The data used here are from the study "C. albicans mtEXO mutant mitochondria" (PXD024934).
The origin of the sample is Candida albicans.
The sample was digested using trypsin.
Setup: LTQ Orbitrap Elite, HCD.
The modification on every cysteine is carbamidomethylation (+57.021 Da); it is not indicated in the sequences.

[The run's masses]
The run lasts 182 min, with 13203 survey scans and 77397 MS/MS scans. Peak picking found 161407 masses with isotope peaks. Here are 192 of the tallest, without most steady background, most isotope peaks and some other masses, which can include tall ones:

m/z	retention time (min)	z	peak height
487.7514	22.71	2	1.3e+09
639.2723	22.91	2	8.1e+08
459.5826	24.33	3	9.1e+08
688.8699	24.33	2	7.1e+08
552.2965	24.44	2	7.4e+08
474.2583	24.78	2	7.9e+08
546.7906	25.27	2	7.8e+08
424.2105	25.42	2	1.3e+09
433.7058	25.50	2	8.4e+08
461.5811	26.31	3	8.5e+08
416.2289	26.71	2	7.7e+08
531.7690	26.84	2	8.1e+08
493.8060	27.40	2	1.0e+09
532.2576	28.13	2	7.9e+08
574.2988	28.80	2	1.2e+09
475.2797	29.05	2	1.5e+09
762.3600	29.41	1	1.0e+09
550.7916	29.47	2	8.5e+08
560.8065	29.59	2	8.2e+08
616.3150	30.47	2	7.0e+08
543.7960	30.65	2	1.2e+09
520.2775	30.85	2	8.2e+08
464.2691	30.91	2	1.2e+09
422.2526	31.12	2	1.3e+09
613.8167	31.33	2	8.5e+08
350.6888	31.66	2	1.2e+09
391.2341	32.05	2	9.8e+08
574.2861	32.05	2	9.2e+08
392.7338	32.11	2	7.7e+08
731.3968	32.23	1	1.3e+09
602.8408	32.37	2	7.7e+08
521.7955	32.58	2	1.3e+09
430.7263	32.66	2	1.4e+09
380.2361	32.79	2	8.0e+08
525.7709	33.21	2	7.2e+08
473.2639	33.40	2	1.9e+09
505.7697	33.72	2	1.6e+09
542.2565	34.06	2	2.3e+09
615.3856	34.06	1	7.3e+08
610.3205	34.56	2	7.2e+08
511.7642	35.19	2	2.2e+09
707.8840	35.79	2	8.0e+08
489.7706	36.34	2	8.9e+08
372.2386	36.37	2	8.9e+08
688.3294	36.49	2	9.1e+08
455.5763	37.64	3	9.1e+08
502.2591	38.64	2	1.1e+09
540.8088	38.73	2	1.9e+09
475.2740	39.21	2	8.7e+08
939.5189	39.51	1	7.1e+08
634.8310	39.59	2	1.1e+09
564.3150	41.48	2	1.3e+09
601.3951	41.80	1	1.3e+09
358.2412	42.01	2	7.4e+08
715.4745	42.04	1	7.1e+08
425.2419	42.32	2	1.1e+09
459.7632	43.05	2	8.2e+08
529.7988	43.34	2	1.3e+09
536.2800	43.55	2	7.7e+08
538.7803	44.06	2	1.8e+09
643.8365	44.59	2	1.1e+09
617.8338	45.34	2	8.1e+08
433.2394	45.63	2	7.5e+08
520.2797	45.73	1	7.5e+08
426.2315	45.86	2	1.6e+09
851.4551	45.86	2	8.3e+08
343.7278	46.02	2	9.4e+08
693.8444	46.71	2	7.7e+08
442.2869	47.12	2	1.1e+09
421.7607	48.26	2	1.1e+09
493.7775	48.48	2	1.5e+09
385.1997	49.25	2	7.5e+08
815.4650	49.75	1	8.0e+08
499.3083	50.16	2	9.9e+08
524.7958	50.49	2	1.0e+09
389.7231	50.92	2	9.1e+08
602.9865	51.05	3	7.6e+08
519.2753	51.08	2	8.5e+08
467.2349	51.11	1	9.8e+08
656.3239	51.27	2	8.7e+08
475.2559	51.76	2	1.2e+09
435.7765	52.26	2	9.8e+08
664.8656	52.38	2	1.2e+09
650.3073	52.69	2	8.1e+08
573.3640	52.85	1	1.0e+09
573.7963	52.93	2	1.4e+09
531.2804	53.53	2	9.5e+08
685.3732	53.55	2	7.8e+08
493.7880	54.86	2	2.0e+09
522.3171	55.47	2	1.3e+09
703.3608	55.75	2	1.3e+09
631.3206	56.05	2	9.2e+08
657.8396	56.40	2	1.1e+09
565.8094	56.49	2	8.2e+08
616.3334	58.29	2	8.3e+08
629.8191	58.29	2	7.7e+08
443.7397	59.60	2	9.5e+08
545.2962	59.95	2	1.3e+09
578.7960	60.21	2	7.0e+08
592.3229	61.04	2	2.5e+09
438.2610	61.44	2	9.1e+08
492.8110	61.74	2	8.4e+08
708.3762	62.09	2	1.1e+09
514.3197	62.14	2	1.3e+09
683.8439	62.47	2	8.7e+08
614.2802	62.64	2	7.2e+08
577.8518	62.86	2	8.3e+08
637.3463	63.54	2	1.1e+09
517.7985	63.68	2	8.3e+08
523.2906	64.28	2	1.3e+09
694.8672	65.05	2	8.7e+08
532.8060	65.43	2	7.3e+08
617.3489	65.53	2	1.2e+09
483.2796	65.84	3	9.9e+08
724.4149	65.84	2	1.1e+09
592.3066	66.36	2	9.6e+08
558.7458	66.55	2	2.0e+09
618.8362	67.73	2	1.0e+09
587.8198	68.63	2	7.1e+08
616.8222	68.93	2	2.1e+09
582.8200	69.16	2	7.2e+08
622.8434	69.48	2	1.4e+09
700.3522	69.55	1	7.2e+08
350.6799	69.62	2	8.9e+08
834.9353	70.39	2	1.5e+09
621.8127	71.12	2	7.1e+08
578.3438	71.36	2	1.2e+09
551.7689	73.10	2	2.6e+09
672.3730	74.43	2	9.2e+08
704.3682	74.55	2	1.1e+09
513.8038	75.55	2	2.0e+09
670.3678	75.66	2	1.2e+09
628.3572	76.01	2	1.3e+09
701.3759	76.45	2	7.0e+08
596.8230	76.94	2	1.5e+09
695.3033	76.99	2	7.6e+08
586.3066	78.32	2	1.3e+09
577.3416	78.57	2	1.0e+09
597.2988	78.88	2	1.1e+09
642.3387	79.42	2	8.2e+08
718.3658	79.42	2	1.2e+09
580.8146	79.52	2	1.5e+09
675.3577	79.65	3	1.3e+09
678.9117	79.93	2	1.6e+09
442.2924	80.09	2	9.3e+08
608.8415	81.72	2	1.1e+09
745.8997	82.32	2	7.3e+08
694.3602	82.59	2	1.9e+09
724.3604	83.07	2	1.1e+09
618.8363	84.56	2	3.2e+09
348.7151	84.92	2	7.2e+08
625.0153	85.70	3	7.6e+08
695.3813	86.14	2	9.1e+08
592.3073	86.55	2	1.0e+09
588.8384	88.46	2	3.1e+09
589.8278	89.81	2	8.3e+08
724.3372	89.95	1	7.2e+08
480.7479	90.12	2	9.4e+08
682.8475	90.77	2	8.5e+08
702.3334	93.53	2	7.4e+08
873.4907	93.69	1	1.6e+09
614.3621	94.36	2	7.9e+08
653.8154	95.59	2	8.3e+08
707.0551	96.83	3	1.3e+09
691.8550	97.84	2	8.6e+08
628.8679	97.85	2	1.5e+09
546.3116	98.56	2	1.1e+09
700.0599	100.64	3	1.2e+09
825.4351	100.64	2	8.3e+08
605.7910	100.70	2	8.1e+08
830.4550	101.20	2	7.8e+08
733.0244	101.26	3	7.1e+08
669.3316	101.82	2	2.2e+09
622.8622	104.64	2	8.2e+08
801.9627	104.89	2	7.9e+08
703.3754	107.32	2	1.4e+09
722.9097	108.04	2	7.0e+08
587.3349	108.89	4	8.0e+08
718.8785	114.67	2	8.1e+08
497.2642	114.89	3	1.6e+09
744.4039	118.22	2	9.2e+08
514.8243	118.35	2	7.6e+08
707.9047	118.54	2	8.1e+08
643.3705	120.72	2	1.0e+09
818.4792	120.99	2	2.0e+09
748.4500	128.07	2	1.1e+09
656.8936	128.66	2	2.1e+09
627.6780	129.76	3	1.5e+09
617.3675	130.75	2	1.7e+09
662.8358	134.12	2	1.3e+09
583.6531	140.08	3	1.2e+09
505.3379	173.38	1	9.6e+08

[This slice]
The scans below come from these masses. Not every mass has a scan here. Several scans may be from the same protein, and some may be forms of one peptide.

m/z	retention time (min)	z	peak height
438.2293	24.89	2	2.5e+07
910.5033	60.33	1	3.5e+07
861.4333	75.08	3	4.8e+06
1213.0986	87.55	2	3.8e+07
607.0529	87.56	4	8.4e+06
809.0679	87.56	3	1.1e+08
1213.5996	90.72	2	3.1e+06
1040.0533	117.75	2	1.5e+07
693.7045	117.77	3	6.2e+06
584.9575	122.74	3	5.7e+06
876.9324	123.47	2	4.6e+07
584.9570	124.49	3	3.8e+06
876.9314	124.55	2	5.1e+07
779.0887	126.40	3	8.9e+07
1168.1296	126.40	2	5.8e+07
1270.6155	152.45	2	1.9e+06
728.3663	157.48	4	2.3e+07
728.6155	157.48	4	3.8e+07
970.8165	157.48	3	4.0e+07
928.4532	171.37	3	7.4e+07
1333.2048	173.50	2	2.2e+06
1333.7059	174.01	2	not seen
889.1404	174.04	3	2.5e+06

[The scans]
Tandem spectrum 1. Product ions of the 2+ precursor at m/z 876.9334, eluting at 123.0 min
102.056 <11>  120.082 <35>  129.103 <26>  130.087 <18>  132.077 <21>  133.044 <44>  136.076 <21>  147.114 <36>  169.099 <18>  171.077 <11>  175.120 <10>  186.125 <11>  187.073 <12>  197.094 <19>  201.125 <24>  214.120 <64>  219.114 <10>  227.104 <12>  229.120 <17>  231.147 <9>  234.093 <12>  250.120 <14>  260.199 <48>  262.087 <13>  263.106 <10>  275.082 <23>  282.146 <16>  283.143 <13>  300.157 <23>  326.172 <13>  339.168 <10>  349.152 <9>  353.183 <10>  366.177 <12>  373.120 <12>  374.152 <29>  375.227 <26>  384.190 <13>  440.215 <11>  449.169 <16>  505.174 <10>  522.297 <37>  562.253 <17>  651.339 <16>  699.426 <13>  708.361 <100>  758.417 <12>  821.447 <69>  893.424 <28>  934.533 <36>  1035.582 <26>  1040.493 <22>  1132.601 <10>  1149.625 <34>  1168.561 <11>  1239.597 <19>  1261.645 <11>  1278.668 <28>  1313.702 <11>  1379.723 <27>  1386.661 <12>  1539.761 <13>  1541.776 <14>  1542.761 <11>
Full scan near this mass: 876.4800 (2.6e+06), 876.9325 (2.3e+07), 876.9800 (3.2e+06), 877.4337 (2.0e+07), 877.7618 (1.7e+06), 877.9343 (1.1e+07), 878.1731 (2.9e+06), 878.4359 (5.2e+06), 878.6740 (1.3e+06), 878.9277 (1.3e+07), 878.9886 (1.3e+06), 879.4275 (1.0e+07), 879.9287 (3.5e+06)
Suggested sequence: VNCTENTLLGEFDLK - 99%
Fragment matches: 708.36 is y6, 821.45 is y7, 214.12 is b2, 260.20 is y2, 133.04 is Imm-C(cam), 522.30 is y4, 934.53 is y8, 147.11 is y1, 120.08 is Imm-F, 1149.63 is y10, 374.15 is b3, 1278.67 is y11, 1379.72 is y12, 1035.58 is y9, 375.23 is y3, 129.10 is y1-H2O, 201.13 is DL-CO internal, 275.08 is NC internal, 300.16 is LGE internal, 197.09 is b2-NH3, 130.09 is y1-NH3, 229.12 is DL internal, 282.15 is LGE-H2O internal, 651.34 is y5, 449.17 is GEFD internal, 1539.76 is y13, 262.09 is CT internal, 187.07 is GE internal, 234.09 is CT-CO internal, 186.13 is a2, 1261.65 is y11-NH3, 102.06 is Imm-E, 1132.60 is y10-NH3, 263.11 is FD internal, 505.17 is NCTE internal

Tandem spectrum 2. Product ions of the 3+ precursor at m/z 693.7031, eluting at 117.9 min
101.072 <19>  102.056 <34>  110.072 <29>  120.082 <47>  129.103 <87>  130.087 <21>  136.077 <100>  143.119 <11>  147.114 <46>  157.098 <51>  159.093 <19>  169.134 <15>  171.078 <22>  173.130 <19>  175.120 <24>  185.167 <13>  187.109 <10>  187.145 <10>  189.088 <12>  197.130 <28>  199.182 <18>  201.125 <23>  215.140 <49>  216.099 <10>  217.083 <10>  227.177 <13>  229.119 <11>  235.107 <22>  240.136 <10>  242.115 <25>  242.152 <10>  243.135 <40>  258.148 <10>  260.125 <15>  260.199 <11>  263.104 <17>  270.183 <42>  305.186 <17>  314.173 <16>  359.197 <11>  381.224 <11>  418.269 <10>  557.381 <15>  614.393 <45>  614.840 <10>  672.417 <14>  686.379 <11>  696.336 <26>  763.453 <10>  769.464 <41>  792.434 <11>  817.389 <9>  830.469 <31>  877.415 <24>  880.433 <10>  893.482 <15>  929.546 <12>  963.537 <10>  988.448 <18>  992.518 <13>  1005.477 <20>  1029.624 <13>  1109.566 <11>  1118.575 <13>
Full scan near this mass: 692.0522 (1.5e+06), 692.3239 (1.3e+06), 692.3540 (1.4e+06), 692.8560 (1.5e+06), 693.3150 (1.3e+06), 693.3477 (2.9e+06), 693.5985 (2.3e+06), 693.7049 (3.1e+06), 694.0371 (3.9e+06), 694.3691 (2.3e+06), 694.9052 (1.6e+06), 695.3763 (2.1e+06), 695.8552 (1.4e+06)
Suggested sequence: LEAYVASVESTVTDPVLSAK - 90%
Fragment matches: 136.08 is Imm-Y, 129.10 is y1-H2O, 215.14 is a2, 147.11 is y1, 614.39 is y6, 243.14 is b2, 102.06 is Imm-E, 830.47 is y8, 201.13 is y2-NH3, 130.09 is y1-NH3, 305.19 is y3, 314.17 is b3, 929.55 is y9, 418.27 is y4, 258.15 is VAS internal, 240.14 is VAS-H2O internal

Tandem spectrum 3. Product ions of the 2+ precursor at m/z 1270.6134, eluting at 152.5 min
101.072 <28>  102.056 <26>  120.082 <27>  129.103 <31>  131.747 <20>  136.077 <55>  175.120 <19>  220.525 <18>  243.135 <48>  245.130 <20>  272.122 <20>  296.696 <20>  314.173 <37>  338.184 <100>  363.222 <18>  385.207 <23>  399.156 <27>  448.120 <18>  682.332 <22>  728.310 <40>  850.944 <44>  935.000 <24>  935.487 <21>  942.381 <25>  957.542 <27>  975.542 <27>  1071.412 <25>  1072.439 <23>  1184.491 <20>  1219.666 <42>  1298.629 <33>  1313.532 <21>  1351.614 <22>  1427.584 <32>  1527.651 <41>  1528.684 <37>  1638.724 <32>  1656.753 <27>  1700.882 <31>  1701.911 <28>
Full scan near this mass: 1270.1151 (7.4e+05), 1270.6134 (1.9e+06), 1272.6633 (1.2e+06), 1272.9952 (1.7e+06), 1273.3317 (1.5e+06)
Suggested sequence: IEAALSDALQTLEIEESSADDYR with an M+1 precursor - 90%
Fragment matches: 338.18 is y2, 136.08 is Imm-Y, 243.14 is b2, 1527.65 is y13, 314.17 is b3, 1638.72 is y14-NH3, 101.07 is Imm-Q, 102.06 is Imm-E, 942.38 is y8, 1071.41 is y9, 385.21 is b4, 682.33 is b7-H2O, 1313.53 is y11, 1184.49 is y10, 272.12 is EAA internal, 175.12 is y1

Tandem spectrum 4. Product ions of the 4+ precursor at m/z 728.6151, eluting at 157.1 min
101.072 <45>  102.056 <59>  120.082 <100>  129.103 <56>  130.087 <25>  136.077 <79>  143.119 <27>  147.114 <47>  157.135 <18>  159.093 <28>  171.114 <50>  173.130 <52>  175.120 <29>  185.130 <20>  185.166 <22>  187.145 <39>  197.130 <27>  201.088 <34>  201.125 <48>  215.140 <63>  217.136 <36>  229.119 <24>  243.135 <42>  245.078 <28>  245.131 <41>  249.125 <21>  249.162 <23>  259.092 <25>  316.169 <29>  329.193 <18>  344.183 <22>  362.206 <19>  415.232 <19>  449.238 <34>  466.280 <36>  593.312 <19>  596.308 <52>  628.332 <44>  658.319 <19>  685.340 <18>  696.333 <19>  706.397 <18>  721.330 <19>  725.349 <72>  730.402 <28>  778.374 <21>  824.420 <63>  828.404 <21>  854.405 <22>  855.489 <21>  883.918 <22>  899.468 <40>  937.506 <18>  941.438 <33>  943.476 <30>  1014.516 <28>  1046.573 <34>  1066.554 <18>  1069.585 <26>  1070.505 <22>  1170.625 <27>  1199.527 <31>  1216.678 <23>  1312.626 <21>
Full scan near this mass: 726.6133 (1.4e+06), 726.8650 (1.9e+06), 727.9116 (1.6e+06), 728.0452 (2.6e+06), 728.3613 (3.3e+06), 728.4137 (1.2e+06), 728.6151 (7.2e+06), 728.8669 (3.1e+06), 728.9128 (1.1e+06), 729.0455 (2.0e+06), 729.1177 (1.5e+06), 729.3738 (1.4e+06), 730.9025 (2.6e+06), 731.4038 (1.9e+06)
Suggested sequence: DKIEAALSDALQTLEIEESSADDYRK with an M+1 precursor - 90%
Fragment matches: 136.08 is Imm-Y, 102.06 is Imm-E, 129.10 is y1-H2O, 147.11 is y1, 101.07 is Imm-Q, 628.33 is b6, 466.28 is y3, 941.44 is y8, 1199.53 is y10, 943.48 is b9, 1014.52 is b10, 130.09 is y1-NH3, 344.18 is TLE internal, 854.41 is y7, 883.92 is y15-NH3++, 1312.63 is y11, 828.40 is y14++, 696.33 is y5, 362.21 is b7-H2O++, 721.33 is y12++

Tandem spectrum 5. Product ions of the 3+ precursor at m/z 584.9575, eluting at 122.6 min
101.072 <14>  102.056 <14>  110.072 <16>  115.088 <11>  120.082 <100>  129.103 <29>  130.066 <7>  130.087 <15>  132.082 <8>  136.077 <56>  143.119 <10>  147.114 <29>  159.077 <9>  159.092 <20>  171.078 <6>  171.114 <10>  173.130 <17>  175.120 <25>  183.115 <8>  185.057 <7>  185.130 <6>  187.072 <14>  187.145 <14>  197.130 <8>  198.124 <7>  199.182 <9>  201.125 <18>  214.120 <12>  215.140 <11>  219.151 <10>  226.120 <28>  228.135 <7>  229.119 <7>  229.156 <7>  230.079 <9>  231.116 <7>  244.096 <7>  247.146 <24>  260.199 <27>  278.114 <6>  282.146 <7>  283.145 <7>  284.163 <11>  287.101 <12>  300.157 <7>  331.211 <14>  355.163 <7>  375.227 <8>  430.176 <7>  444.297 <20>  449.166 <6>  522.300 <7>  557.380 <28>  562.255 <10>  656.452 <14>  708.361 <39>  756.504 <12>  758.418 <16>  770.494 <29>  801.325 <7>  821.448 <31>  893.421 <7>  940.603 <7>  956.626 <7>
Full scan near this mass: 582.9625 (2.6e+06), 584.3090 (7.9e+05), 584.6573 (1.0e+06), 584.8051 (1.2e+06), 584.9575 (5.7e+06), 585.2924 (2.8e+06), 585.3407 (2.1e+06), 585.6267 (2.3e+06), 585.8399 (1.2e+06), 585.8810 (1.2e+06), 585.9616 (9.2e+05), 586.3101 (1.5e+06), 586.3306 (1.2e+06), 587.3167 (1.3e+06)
The same neutral mass as scan 1, at another charge and at about the same time. Shared peaks include scan 1's b2, y1, y2, y3, y4, y6 and y7.
Suggested sequence: VNCTENTLLGEFDLK - 99%
Fragment matches: 120.08 is Imm-F, 708.36 is y6, 821.45 is y7, 129.10 is y1-H2O, 147.11 is y1, 260.20 is y2, 130.09 is y1-NH3, 102.06 is Imm-E, 214.12 is b2, 375.23 is y3, 300.16 is LGE internal, 282.15 is LGE-H2O internal, 522.30 is y4, 801.33 is b7-H2O, 449.17 is GEFD internal

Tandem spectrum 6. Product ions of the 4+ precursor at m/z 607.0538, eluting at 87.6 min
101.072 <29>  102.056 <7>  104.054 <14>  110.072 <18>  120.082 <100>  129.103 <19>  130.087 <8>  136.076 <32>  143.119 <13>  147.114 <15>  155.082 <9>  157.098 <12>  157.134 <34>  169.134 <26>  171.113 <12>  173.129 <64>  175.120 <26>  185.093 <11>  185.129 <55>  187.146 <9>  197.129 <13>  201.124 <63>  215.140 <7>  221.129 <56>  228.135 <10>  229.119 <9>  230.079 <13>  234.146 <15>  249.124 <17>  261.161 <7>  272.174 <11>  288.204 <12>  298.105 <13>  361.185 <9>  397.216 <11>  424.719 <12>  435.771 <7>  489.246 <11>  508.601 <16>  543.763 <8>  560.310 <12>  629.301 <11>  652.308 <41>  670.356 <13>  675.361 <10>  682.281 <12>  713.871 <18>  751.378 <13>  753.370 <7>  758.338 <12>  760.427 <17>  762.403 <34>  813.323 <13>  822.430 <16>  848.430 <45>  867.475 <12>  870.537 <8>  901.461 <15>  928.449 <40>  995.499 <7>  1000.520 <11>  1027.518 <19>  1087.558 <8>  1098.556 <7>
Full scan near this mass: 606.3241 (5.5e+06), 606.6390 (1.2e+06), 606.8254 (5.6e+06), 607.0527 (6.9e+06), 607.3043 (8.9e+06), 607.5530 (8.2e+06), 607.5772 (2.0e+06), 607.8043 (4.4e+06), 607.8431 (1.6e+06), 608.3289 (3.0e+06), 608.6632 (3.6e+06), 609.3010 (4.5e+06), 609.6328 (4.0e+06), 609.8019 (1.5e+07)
Suggested sequence: TFTTVADHQTTVQFPVYQGER - 90%
Fragment matches: 120.08 is Imm-F, 221.13 is a2, 848.43 is y7, 652.31 is y5, 136.08 is Imm-Y, 101.07 is Imm-Q, 175.12 is y1, 110.07 is Imm-H, 249.12 is b2, 751.38 is y6, 424.72 is y7++, 489.25 is y4, 361.19 is y3, 102.06 is Imm-E, 995.50 is y8
Further peaks fit a co-eluting peptide: LAVGLETMYSK, charge 2, m/z 606.32; its peaks: 147.11 is y1, 185.13 is b2, 234.15 is y2, 629.30 is y5, 758.34 is y6, 928.45 is y8, 1027.52 is y9, 1098.56 is y10

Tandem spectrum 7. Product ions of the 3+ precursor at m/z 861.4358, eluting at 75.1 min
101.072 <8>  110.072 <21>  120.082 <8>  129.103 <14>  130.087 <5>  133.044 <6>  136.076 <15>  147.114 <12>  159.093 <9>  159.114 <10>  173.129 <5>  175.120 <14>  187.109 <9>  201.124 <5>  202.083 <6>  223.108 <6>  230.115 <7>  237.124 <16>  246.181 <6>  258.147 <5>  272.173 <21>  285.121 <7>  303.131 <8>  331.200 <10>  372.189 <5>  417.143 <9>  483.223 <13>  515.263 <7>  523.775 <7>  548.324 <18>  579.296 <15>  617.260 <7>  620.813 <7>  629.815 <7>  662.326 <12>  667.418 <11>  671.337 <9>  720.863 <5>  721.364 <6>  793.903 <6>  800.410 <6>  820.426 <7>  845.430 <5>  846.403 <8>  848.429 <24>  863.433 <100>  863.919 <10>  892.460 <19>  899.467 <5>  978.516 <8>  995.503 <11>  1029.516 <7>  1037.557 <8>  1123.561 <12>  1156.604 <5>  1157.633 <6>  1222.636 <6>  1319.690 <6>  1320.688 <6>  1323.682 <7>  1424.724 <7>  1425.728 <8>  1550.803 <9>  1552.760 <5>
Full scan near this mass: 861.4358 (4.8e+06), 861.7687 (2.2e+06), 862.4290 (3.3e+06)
Suggested sequence: RTFTTVADHQTTVQFPVYQGER with an M+1 precursor - 90%
Fragment matches: 848.43 is y7, 110.07 is Imm-H, 892.46 is b8, 579.30 is b10++, 136.08 is Imm-Y, 175.12 is y1, 1123.56 is y9, 995.50 is y8, 671.34 is b12-H2O++, 120.08 is Imm-F, 1425.73 is y12 isotope, 101.07 is Imm-Q, 629.82 is b11++, 620.81 is b11-H2O++, 515.26 is b9++, 1424.72 is y12, 1029.52 is b9, 1323.68 is y11, 721.36 is b13-NH3++, 1222.64 is y10, 793.90 is b14++, 845.43 is y14++, 1552.76 is y13, 720.86 is b13-H2O++

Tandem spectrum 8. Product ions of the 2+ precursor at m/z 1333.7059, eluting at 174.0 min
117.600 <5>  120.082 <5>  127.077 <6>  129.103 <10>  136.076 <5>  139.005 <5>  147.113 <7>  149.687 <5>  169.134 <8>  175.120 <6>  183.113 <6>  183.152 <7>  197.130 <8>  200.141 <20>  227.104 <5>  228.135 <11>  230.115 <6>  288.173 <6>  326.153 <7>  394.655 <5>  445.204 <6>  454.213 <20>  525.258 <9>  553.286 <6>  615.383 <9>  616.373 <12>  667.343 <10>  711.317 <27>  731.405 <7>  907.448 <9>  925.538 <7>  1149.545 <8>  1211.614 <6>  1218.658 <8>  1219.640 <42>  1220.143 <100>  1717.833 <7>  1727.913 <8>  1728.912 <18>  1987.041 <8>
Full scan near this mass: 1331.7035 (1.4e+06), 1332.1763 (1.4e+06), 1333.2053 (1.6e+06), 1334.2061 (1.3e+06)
Suggested sequence: NIPPMQAGEPVLEAIFEVDAN[Deamidated]GILK - 40%; alternatively NIPPMQAGEPVLEAIFEVDANGILK with an M+1 precursor - 10%; alternatively none of these - 50%
A deamidated peptide is hard to tell from a heavier isotope of the unmodified one.
Fragment matches, assuming the first: 1220.14 is y23++, 1219.64 is y11, 454.21 is PPMQ internal, 200.14 is a2, 1728.91 is y16, 616.37 is y6, 228.14 is b2, 129.10 is y1-H2O, 169.13 is PV-CO internal, 197.13 is PV internal, 147.11 is y1, 731.41 is y7, 326.15 is PPM internal, 553.29 is b5, 1211.61 is y23-NH3++, 227.10 is EP internal, 120.08 is Imm-F

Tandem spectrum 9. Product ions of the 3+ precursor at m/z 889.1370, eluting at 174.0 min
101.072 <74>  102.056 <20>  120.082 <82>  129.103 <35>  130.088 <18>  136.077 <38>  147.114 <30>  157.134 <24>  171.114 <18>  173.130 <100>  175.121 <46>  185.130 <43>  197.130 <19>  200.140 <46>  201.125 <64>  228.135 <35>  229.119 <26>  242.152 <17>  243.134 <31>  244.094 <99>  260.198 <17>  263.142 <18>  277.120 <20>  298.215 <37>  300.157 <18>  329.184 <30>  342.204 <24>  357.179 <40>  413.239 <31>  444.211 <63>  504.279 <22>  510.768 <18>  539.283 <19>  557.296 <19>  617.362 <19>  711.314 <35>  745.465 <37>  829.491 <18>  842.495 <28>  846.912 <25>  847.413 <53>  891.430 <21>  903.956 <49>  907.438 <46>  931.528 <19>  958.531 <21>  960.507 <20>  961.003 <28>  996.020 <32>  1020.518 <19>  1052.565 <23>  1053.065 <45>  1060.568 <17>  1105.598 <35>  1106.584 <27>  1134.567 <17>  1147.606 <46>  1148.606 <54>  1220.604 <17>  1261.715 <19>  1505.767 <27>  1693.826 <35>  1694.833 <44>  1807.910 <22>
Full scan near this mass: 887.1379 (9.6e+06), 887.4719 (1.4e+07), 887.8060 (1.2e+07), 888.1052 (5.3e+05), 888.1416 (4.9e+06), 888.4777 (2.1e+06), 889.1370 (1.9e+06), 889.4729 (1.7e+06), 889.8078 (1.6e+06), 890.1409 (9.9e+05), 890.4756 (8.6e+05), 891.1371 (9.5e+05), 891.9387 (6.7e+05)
Suggested sequence: NIPPMQAGEPVLEAIFEVDANGILK - 90%
Fragment matches: 120.08 is Imm-F, 101.07 is Imm-Q, 200.14 is a2, 129.10 is y1-H2O, 1105.60 is y10, 228.14 is b2, 147.11 is y1, 958.53 is y9, 102.06 is Imm-E, 130.09 is y1-NH3, 829.49 is y8, 260.20 is y2, 1134.57 is b11

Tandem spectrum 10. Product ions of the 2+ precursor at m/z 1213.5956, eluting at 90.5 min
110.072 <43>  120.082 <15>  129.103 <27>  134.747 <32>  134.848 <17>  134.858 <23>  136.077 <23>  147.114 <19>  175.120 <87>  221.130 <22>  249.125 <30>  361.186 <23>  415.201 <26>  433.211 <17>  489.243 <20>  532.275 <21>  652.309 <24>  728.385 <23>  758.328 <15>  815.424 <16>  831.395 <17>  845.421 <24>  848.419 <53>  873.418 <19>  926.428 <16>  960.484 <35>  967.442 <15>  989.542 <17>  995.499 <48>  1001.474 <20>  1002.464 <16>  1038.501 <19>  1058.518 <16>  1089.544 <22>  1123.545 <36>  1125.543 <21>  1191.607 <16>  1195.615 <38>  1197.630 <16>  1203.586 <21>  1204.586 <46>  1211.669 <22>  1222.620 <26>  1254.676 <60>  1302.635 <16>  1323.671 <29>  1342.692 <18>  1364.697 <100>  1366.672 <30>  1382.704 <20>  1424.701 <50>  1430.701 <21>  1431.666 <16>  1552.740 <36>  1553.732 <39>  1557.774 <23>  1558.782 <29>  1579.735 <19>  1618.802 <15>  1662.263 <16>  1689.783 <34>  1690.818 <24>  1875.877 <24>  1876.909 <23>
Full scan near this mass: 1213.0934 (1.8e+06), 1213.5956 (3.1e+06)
Suggested sequence: TFTTVADHQTTVQFPVYQGER with an M+1 precursor - 90%
Fragment matches: 175.12 is y1, 848.42 is y7, 1424.70 is y12, 995.50 is y8, 1204.59 is parent-NH3++, 110.07 is Imm-H, 1123.55 is y9, 249.13 is b2, 1323.67 is y11, 1222.62 is y10, 1875.88 is y16, 652.31 is y5, 845.42 is y14++, 361.19 is y3, 136.08 is Imm-Y, 221.13 is a2, 1203.59 is b11, 1430.70 is b13, 532.28 is b5-H2O, 1001.47 is b9, 489.24 is y4, 1038.50 is y18++, 873.42 is b8, 433.21 is b4-H2O, 831.40 is y7-NH3, 1302.64 is b12, 120.08 is Imm-F

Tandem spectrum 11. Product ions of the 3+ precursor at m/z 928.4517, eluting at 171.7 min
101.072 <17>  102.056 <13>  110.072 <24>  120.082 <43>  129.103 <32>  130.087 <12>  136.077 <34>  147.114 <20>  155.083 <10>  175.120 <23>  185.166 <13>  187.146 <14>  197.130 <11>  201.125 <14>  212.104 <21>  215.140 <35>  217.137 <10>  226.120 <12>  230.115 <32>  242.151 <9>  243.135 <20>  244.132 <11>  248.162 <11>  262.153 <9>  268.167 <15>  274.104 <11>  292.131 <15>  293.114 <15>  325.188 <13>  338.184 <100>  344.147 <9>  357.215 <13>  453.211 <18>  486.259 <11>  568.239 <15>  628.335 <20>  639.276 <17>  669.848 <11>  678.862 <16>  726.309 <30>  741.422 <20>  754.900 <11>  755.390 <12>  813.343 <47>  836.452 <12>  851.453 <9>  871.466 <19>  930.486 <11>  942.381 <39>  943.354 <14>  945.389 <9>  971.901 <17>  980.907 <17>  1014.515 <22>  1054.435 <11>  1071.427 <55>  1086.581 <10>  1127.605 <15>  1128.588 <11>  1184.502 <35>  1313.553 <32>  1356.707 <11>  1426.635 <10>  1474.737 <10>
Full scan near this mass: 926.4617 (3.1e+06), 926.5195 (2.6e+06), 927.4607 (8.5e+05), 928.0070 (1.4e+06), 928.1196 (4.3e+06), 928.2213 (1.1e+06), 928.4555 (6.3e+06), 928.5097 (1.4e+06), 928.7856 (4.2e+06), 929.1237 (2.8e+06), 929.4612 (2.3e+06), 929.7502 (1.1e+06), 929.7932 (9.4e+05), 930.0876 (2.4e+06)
Suggested sequence: DKIEAALSDALQTLEIEESSADDYR with an M+1 precursor - 99%
Fragment matches: 338.18 is y2, 1071.43 is y9, 813.34 is y7, 942.38 is y8, 215.14 is TL internal, 1184.50 is y10, 136.08 is Imm-Y, 1313.55 is y11, 230.12 is QT internal, 726.31 is y6, 175.12 is y1, 1014.52 is b10, 212.10 is QT-H2O internal, 243.14 is IE internal, 628.34 is b6, 741.42 is b7, 453.21 is y3, 639.28 is y5, 101.07 is Imm-Q, 678.86 is b13++, 568.24 is y4, 1127.61 is b11, 201.13 is LS internal, 187.15 is TL-CO internal, 102.06 is Imm-E, 357.22 is b3, 226.12 is b2-H2O, 1356.71 is b13, 669.85 is b13-H2O++, 274.10 is SDA internal, 197.13 is TL-H2O internal, 244.13 is b2, 486.26 is b4, 1426.64 is y12, 242.15 is LQ internal

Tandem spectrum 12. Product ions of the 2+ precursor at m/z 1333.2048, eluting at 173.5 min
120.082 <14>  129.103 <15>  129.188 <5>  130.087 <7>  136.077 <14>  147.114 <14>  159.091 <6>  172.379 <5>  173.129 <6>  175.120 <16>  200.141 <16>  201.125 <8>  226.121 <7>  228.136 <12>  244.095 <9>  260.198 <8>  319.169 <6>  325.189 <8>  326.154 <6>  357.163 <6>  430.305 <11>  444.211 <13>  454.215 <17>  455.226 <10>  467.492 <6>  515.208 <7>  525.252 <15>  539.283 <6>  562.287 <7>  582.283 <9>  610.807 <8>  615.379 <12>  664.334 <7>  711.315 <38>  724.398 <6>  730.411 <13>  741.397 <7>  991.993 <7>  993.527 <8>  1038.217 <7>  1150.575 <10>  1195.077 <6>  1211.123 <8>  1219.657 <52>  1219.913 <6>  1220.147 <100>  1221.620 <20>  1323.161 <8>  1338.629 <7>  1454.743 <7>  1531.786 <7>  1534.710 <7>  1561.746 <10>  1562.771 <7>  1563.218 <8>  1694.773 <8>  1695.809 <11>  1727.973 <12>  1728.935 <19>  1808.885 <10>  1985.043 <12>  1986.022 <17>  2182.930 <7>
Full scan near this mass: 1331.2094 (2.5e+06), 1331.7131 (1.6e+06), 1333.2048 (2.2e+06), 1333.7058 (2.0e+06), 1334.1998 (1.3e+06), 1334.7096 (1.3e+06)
Same neutral mass as scan 9, in a different charge state and at about the same time. Recurring here: scan 9's b2, y1 and y2.
Suggested sequence: NIPPMQAGEPVLEAIFEVDANGILK - 90%
Fragment matches: 1219.66 is y23++, 454.22 is PPMQ internal, 200.14 is a2, 129.10 is y1-H2O, 525.25 is PPMQA internal, 147.11 is y1, 120.08 is Imm-F, 730.41 is y7, 228.14 is b2, 1727.97 is y16, 615.38 is y6, 430.31 is y4, 260.20 is y2, 1211.12 is y23-NH3++, 325.19 is b3, 130.09 is y1-NH3, 357.16 is PMQ internal, 326.15 is PPM internal

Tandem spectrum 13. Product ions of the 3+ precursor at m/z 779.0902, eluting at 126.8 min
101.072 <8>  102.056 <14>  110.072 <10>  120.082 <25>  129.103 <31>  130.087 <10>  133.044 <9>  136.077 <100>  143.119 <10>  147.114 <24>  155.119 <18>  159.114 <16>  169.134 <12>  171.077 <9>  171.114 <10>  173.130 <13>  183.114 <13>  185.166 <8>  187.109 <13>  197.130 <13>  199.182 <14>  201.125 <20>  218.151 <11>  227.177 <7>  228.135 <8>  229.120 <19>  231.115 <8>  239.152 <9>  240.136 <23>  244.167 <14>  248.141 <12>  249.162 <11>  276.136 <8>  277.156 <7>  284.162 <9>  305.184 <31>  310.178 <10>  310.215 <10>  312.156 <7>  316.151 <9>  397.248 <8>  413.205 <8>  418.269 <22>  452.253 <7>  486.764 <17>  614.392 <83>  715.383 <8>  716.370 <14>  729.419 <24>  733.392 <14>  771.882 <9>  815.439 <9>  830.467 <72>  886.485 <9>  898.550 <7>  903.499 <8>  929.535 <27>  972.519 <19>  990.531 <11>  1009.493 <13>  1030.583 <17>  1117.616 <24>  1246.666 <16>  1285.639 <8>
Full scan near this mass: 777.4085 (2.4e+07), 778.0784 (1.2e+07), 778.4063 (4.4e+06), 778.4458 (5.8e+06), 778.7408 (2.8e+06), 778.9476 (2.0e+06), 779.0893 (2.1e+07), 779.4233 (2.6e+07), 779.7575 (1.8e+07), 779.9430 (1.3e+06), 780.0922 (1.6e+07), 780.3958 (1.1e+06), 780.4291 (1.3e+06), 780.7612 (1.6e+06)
Relative to scan 2, this peptide measures about 256.16 Da heavier. Recurring here: scan 2's y1, y3, y4, y6, y8 and y9.
Suggested sequence: QKLEAYVASVESTVTDPVLSAK - 99%
Fragment matches: 136.08 is Imm-Y, 614.39 is y6, 830.47 is y8, 129.10 is y1-H2O, 305.18 is y3, 929.54 is y9, 120.08 is b2-H2O++, 1117.62 is y11, 729.42 is y7, 147.11 is y1, 240.14 is b2-NH3, 418.27 is y4, 201.13 is y2-NH3, 972.52 is b9-H2O, 229.12 is VE internal, 1030.58 is y10, 486.76 is b9-H2O++, 159.11 is SV-CO internal, 1246.67 is y12, 716.37 is b6-NH3, 102.06 is Imm-E, 733.39 is b6, 197.13 is PV internal, 187.11 is SV internal, 169.13 is PV-CO internal, 990.53 is b9, 218.15 is y2, 130.09 is y1-NH3, 143.12 is VA-CO internal, 310.22 is PVL internal, 171.11 is VA internal, 316.15 is SVE internal, 815.44 is b7-NH3, 239.15 is b2-H2O, 101.07 is a1, 715.38 is b6-H2O, 413.21 is VTDP internal, 903.50 is b8, 397.25 is PVLS internal, 312.16 is DPV internal, 452.25 is b8++, 277.16 is b5-NH3++

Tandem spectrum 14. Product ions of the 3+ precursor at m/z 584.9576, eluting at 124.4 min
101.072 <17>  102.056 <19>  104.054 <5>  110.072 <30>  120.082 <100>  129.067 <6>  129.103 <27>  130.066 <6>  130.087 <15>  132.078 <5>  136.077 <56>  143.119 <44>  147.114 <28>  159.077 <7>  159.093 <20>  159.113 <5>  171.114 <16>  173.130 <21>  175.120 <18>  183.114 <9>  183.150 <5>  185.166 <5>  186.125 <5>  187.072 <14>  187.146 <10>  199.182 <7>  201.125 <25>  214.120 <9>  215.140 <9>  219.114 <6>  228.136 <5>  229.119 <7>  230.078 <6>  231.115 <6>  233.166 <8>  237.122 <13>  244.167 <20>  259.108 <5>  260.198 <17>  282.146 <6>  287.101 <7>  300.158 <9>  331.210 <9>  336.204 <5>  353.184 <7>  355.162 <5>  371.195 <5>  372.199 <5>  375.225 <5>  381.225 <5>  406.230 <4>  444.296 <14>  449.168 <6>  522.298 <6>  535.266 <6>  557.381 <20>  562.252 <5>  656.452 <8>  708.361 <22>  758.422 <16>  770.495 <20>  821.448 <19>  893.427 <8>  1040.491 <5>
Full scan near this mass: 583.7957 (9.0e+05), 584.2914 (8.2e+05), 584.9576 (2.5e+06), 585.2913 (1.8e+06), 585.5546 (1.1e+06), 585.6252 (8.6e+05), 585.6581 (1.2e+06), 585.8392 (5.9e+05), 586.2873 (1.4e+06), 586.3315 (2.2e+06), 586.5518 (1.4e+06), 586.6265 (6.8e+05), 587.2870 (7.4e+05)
Same precursor as scan 5, but 2 min later. The peaks in common include scan 5's b2, y1, y2, y3, y4, y6 and y7.
Suggested sequence: VNCTENTLLGEFDLK - 99%
Fragment matches: 120.08 is Imm-F, 147.11 is y1, 129.10 is y1-H2O, 708.36 is y6, 821.45 is y7, 102.06 is Imm-E, 260.20 is y2, 130.09 is y1-NH3, 300.16 is LGE internal, 214.12 is b2, 449.17 is GEFD internal, 282.15 is LGE-H2O internal, 522.30 is y4, 375.23 is y3, 186.13 is a2

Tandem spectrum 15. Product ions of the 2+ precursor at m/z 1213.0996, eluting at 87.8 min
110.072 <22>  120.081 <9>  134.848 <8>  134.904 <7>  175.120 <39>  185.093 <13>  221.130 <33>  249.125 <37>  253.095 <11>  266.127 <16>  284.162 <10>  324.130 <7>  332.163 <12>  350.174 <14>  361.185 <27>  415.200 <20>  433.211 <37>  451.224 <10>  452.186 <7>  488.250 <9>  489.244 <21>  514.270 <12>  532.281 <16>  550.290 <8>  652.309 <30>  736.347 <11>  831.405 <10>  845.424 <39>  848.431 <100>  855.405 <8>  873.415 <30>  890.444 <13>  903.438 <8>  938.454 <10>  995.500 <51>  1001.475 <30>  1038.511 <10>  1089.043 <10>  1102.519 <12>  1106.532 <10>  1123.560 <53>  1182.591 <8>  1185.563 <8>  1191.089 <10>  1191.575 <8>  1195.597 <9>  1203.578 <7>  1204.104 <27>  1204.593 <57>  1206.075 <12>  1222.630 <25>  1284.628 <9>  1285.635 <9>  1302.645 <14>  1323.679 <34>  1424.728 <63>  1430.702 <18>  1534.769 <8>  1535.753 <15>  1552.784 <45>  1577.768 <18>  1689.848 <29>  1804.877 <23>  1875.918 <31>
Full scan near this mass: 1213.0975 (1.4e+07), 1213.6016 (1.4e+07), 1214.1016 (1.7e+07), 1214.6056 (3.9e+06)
The same neutral mass as scan 6, at another charge and at about the same time. The peaks in common include that scan's b2, y1, y3, y4, y5, y7 and y8.
Suggested sequence: TFTTVADHQTTVQFPVYQGER - 99%
Fragment matches: 848.43 is y7, 1424.73 is y12, 1204.59 is parent-NH3++, 1123.56 is y9, 995.50 is y8, 1552.78 is y13, 845.42 is y14++, 175.12 is y1, 433.21 is b4-H2O, 249.13 is b2, 1323.68 is y11, 221.13 is a2, 1875.92 is y16, 652.31 is y5, 873.42 is b8, 1001.48 is b9, 1689.85 is y14, 1204.10 is parent-H2O++, 361.19 is y3, 1222.63 is y10, 1804.88 is y15, 110.07 is Imm-H, 489.24 is y4, 1430.70 is b13, 1577.77 is b14, 532.28 is b5-H2O, 266.13 is HQ internal, 1535.75 is y13-NH3, 1302.65 is b12, 350.17 is b3, 1102.52 is b10, 332.16 is b3-H2O, 253.10 is DH internal, 451.22 is b4, 831.41 is y7-NH3, 1106.53 is y9-NH3, 1038.51 is y18++, 1089.04 is y19++, 938.45 is y16++, 1285.64 is b12-H2O isotope, 120.08 is Imm-F, 488.25 is PVYQ internal, 1284.63 is b12-H2O, 1185.56 is b11-H2O, 1534.77 is y13-H2O, 550.29 is b5, 855.41 is b8-H2O, 1203.58 is b11, 324.13 is ADH internal

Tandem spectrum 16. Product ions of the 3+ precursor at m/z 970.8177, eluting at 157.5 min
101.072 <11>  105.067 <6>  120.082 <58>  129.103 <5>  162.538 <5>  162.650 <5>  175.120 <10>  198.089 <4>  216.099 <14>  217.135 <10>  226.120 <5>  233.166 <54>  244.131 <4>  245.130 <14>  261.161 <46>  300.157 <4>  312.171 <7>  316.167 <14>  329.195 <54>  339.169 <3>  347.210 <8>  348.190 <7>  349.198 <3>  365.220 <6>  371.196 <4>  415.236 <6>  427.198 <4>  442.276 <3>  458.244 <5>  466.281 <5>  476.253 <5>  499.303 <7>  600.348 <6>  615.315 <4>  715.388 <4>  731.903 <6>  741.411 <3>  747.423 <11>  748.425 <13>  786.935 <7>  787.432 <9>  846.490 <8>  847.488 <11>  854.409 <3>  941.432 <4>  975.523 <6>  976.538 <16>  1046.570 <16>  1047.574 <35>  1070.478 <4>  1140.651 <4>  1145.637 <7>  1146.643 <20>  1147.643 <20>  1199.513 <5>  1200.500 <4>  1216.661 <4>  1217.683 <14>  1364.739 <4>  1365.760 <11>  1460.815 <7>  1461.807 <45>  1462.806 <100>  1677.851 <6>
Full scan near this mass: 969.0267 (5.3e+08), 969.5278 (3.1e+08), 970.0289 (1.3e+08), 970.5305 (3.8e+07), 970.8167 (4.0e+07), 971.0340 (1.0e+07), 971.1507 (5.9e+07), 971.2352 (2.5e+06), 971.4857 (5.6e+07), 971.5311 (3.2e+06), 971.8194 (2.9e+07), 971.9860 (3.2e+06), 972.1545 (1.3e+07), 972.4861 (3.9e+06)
Suggested sequence: DKIEAALSDALQTLEIEESSADDYRK - 90%
Fragment matches: 101.07 is Imm-Q, 466.28 is y3, 129.10 is y1-H2O, 1199.51 is y10, 226.12 is b2-H2O, 244.13 is b2, 941.43 is y8, 1070.48 is y9, 741.41 is b7, 854.41 is y7

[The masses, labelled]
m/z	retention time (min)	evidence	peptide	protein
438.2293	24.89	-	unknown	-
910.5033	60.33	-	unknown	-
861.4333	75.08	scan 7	RTFTTVADHQTTVQFPVYQGER with an M+1 precursor	SSB1
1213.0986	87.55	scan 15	TFTTVADHQTTVQFPVYQGER	SSB1
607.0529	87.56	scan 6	TFTTVADHQTTVQFPVYQGER	SSB1
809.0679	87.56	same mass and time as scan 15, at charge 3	TFTTVADHQTTVQFPVYQGER	SSB1
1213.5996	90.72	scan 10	TFTTVADHQTTVQFPVYQGER with an M+1 precursor	SSB1
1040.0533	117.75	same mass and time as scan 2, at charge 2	LEAYVASVESTVTDPVLSAK	SSB1
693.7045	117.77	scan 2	LEAYVASVESTVTDPVLSAK	SSB1
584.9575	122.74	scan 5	VNCTENTLLGEFDLK	SSB1
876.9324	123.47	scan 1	VNCTENTLLGEFDLK	SSB1
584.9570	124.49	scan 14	VNCTENTLLGEFDLK	SSB1
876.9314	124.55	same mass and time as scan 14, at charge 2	VNCTENTLLGEFDLK	SSB1
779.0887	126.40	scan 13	QKLEAYVASVESTVTDPVLSAK	SSB1
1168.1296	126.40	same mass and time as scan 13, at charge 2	QKLEAYVASVESTVTDPVLSAK	SSB1
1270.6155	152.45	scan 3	IEAALSDALQTLEIEESSADDYR with an M+1 precursor	SSB1
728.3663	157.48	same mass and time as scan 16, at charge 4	DKIEAALSDALQTLEIEESSADDYRK	SSB1
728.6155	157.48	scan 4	DKIEAALSDALQTLEIEESSADDYRK with an M+1 precursor	SSB1
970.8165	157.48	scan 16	DKIEAALSDALQTLEIEESSADDYRK	SSB1
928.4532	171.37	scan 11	DKIEAALSDALQTLEIEESSADDYR with an M+1 precursor	SSB1
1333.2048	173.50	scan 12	NIPPMQAGEPVLEAIFEVDANGILK	SSB1
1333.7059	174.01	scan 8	NIPPMQAGEPVLEAIFEVDAN[Deamidated]GILK (only a guess)	SSB1, if the peptide is right
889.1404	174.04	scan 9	NIPPMQAGEPVLEAIFEVDANGILK	SSB1

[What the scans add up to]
- Scans 1, 2, 3, 4, 5, 6, 7, 9, 10, 11, 12, 13, 14, 15 and 16: 9 peptides of Hsp70 chaperone Ssb (SSB1, Q5A397). These scans cover residues 430-491, 544-565 and 572-597 of its 613 residues. Scan 8 may belong here too.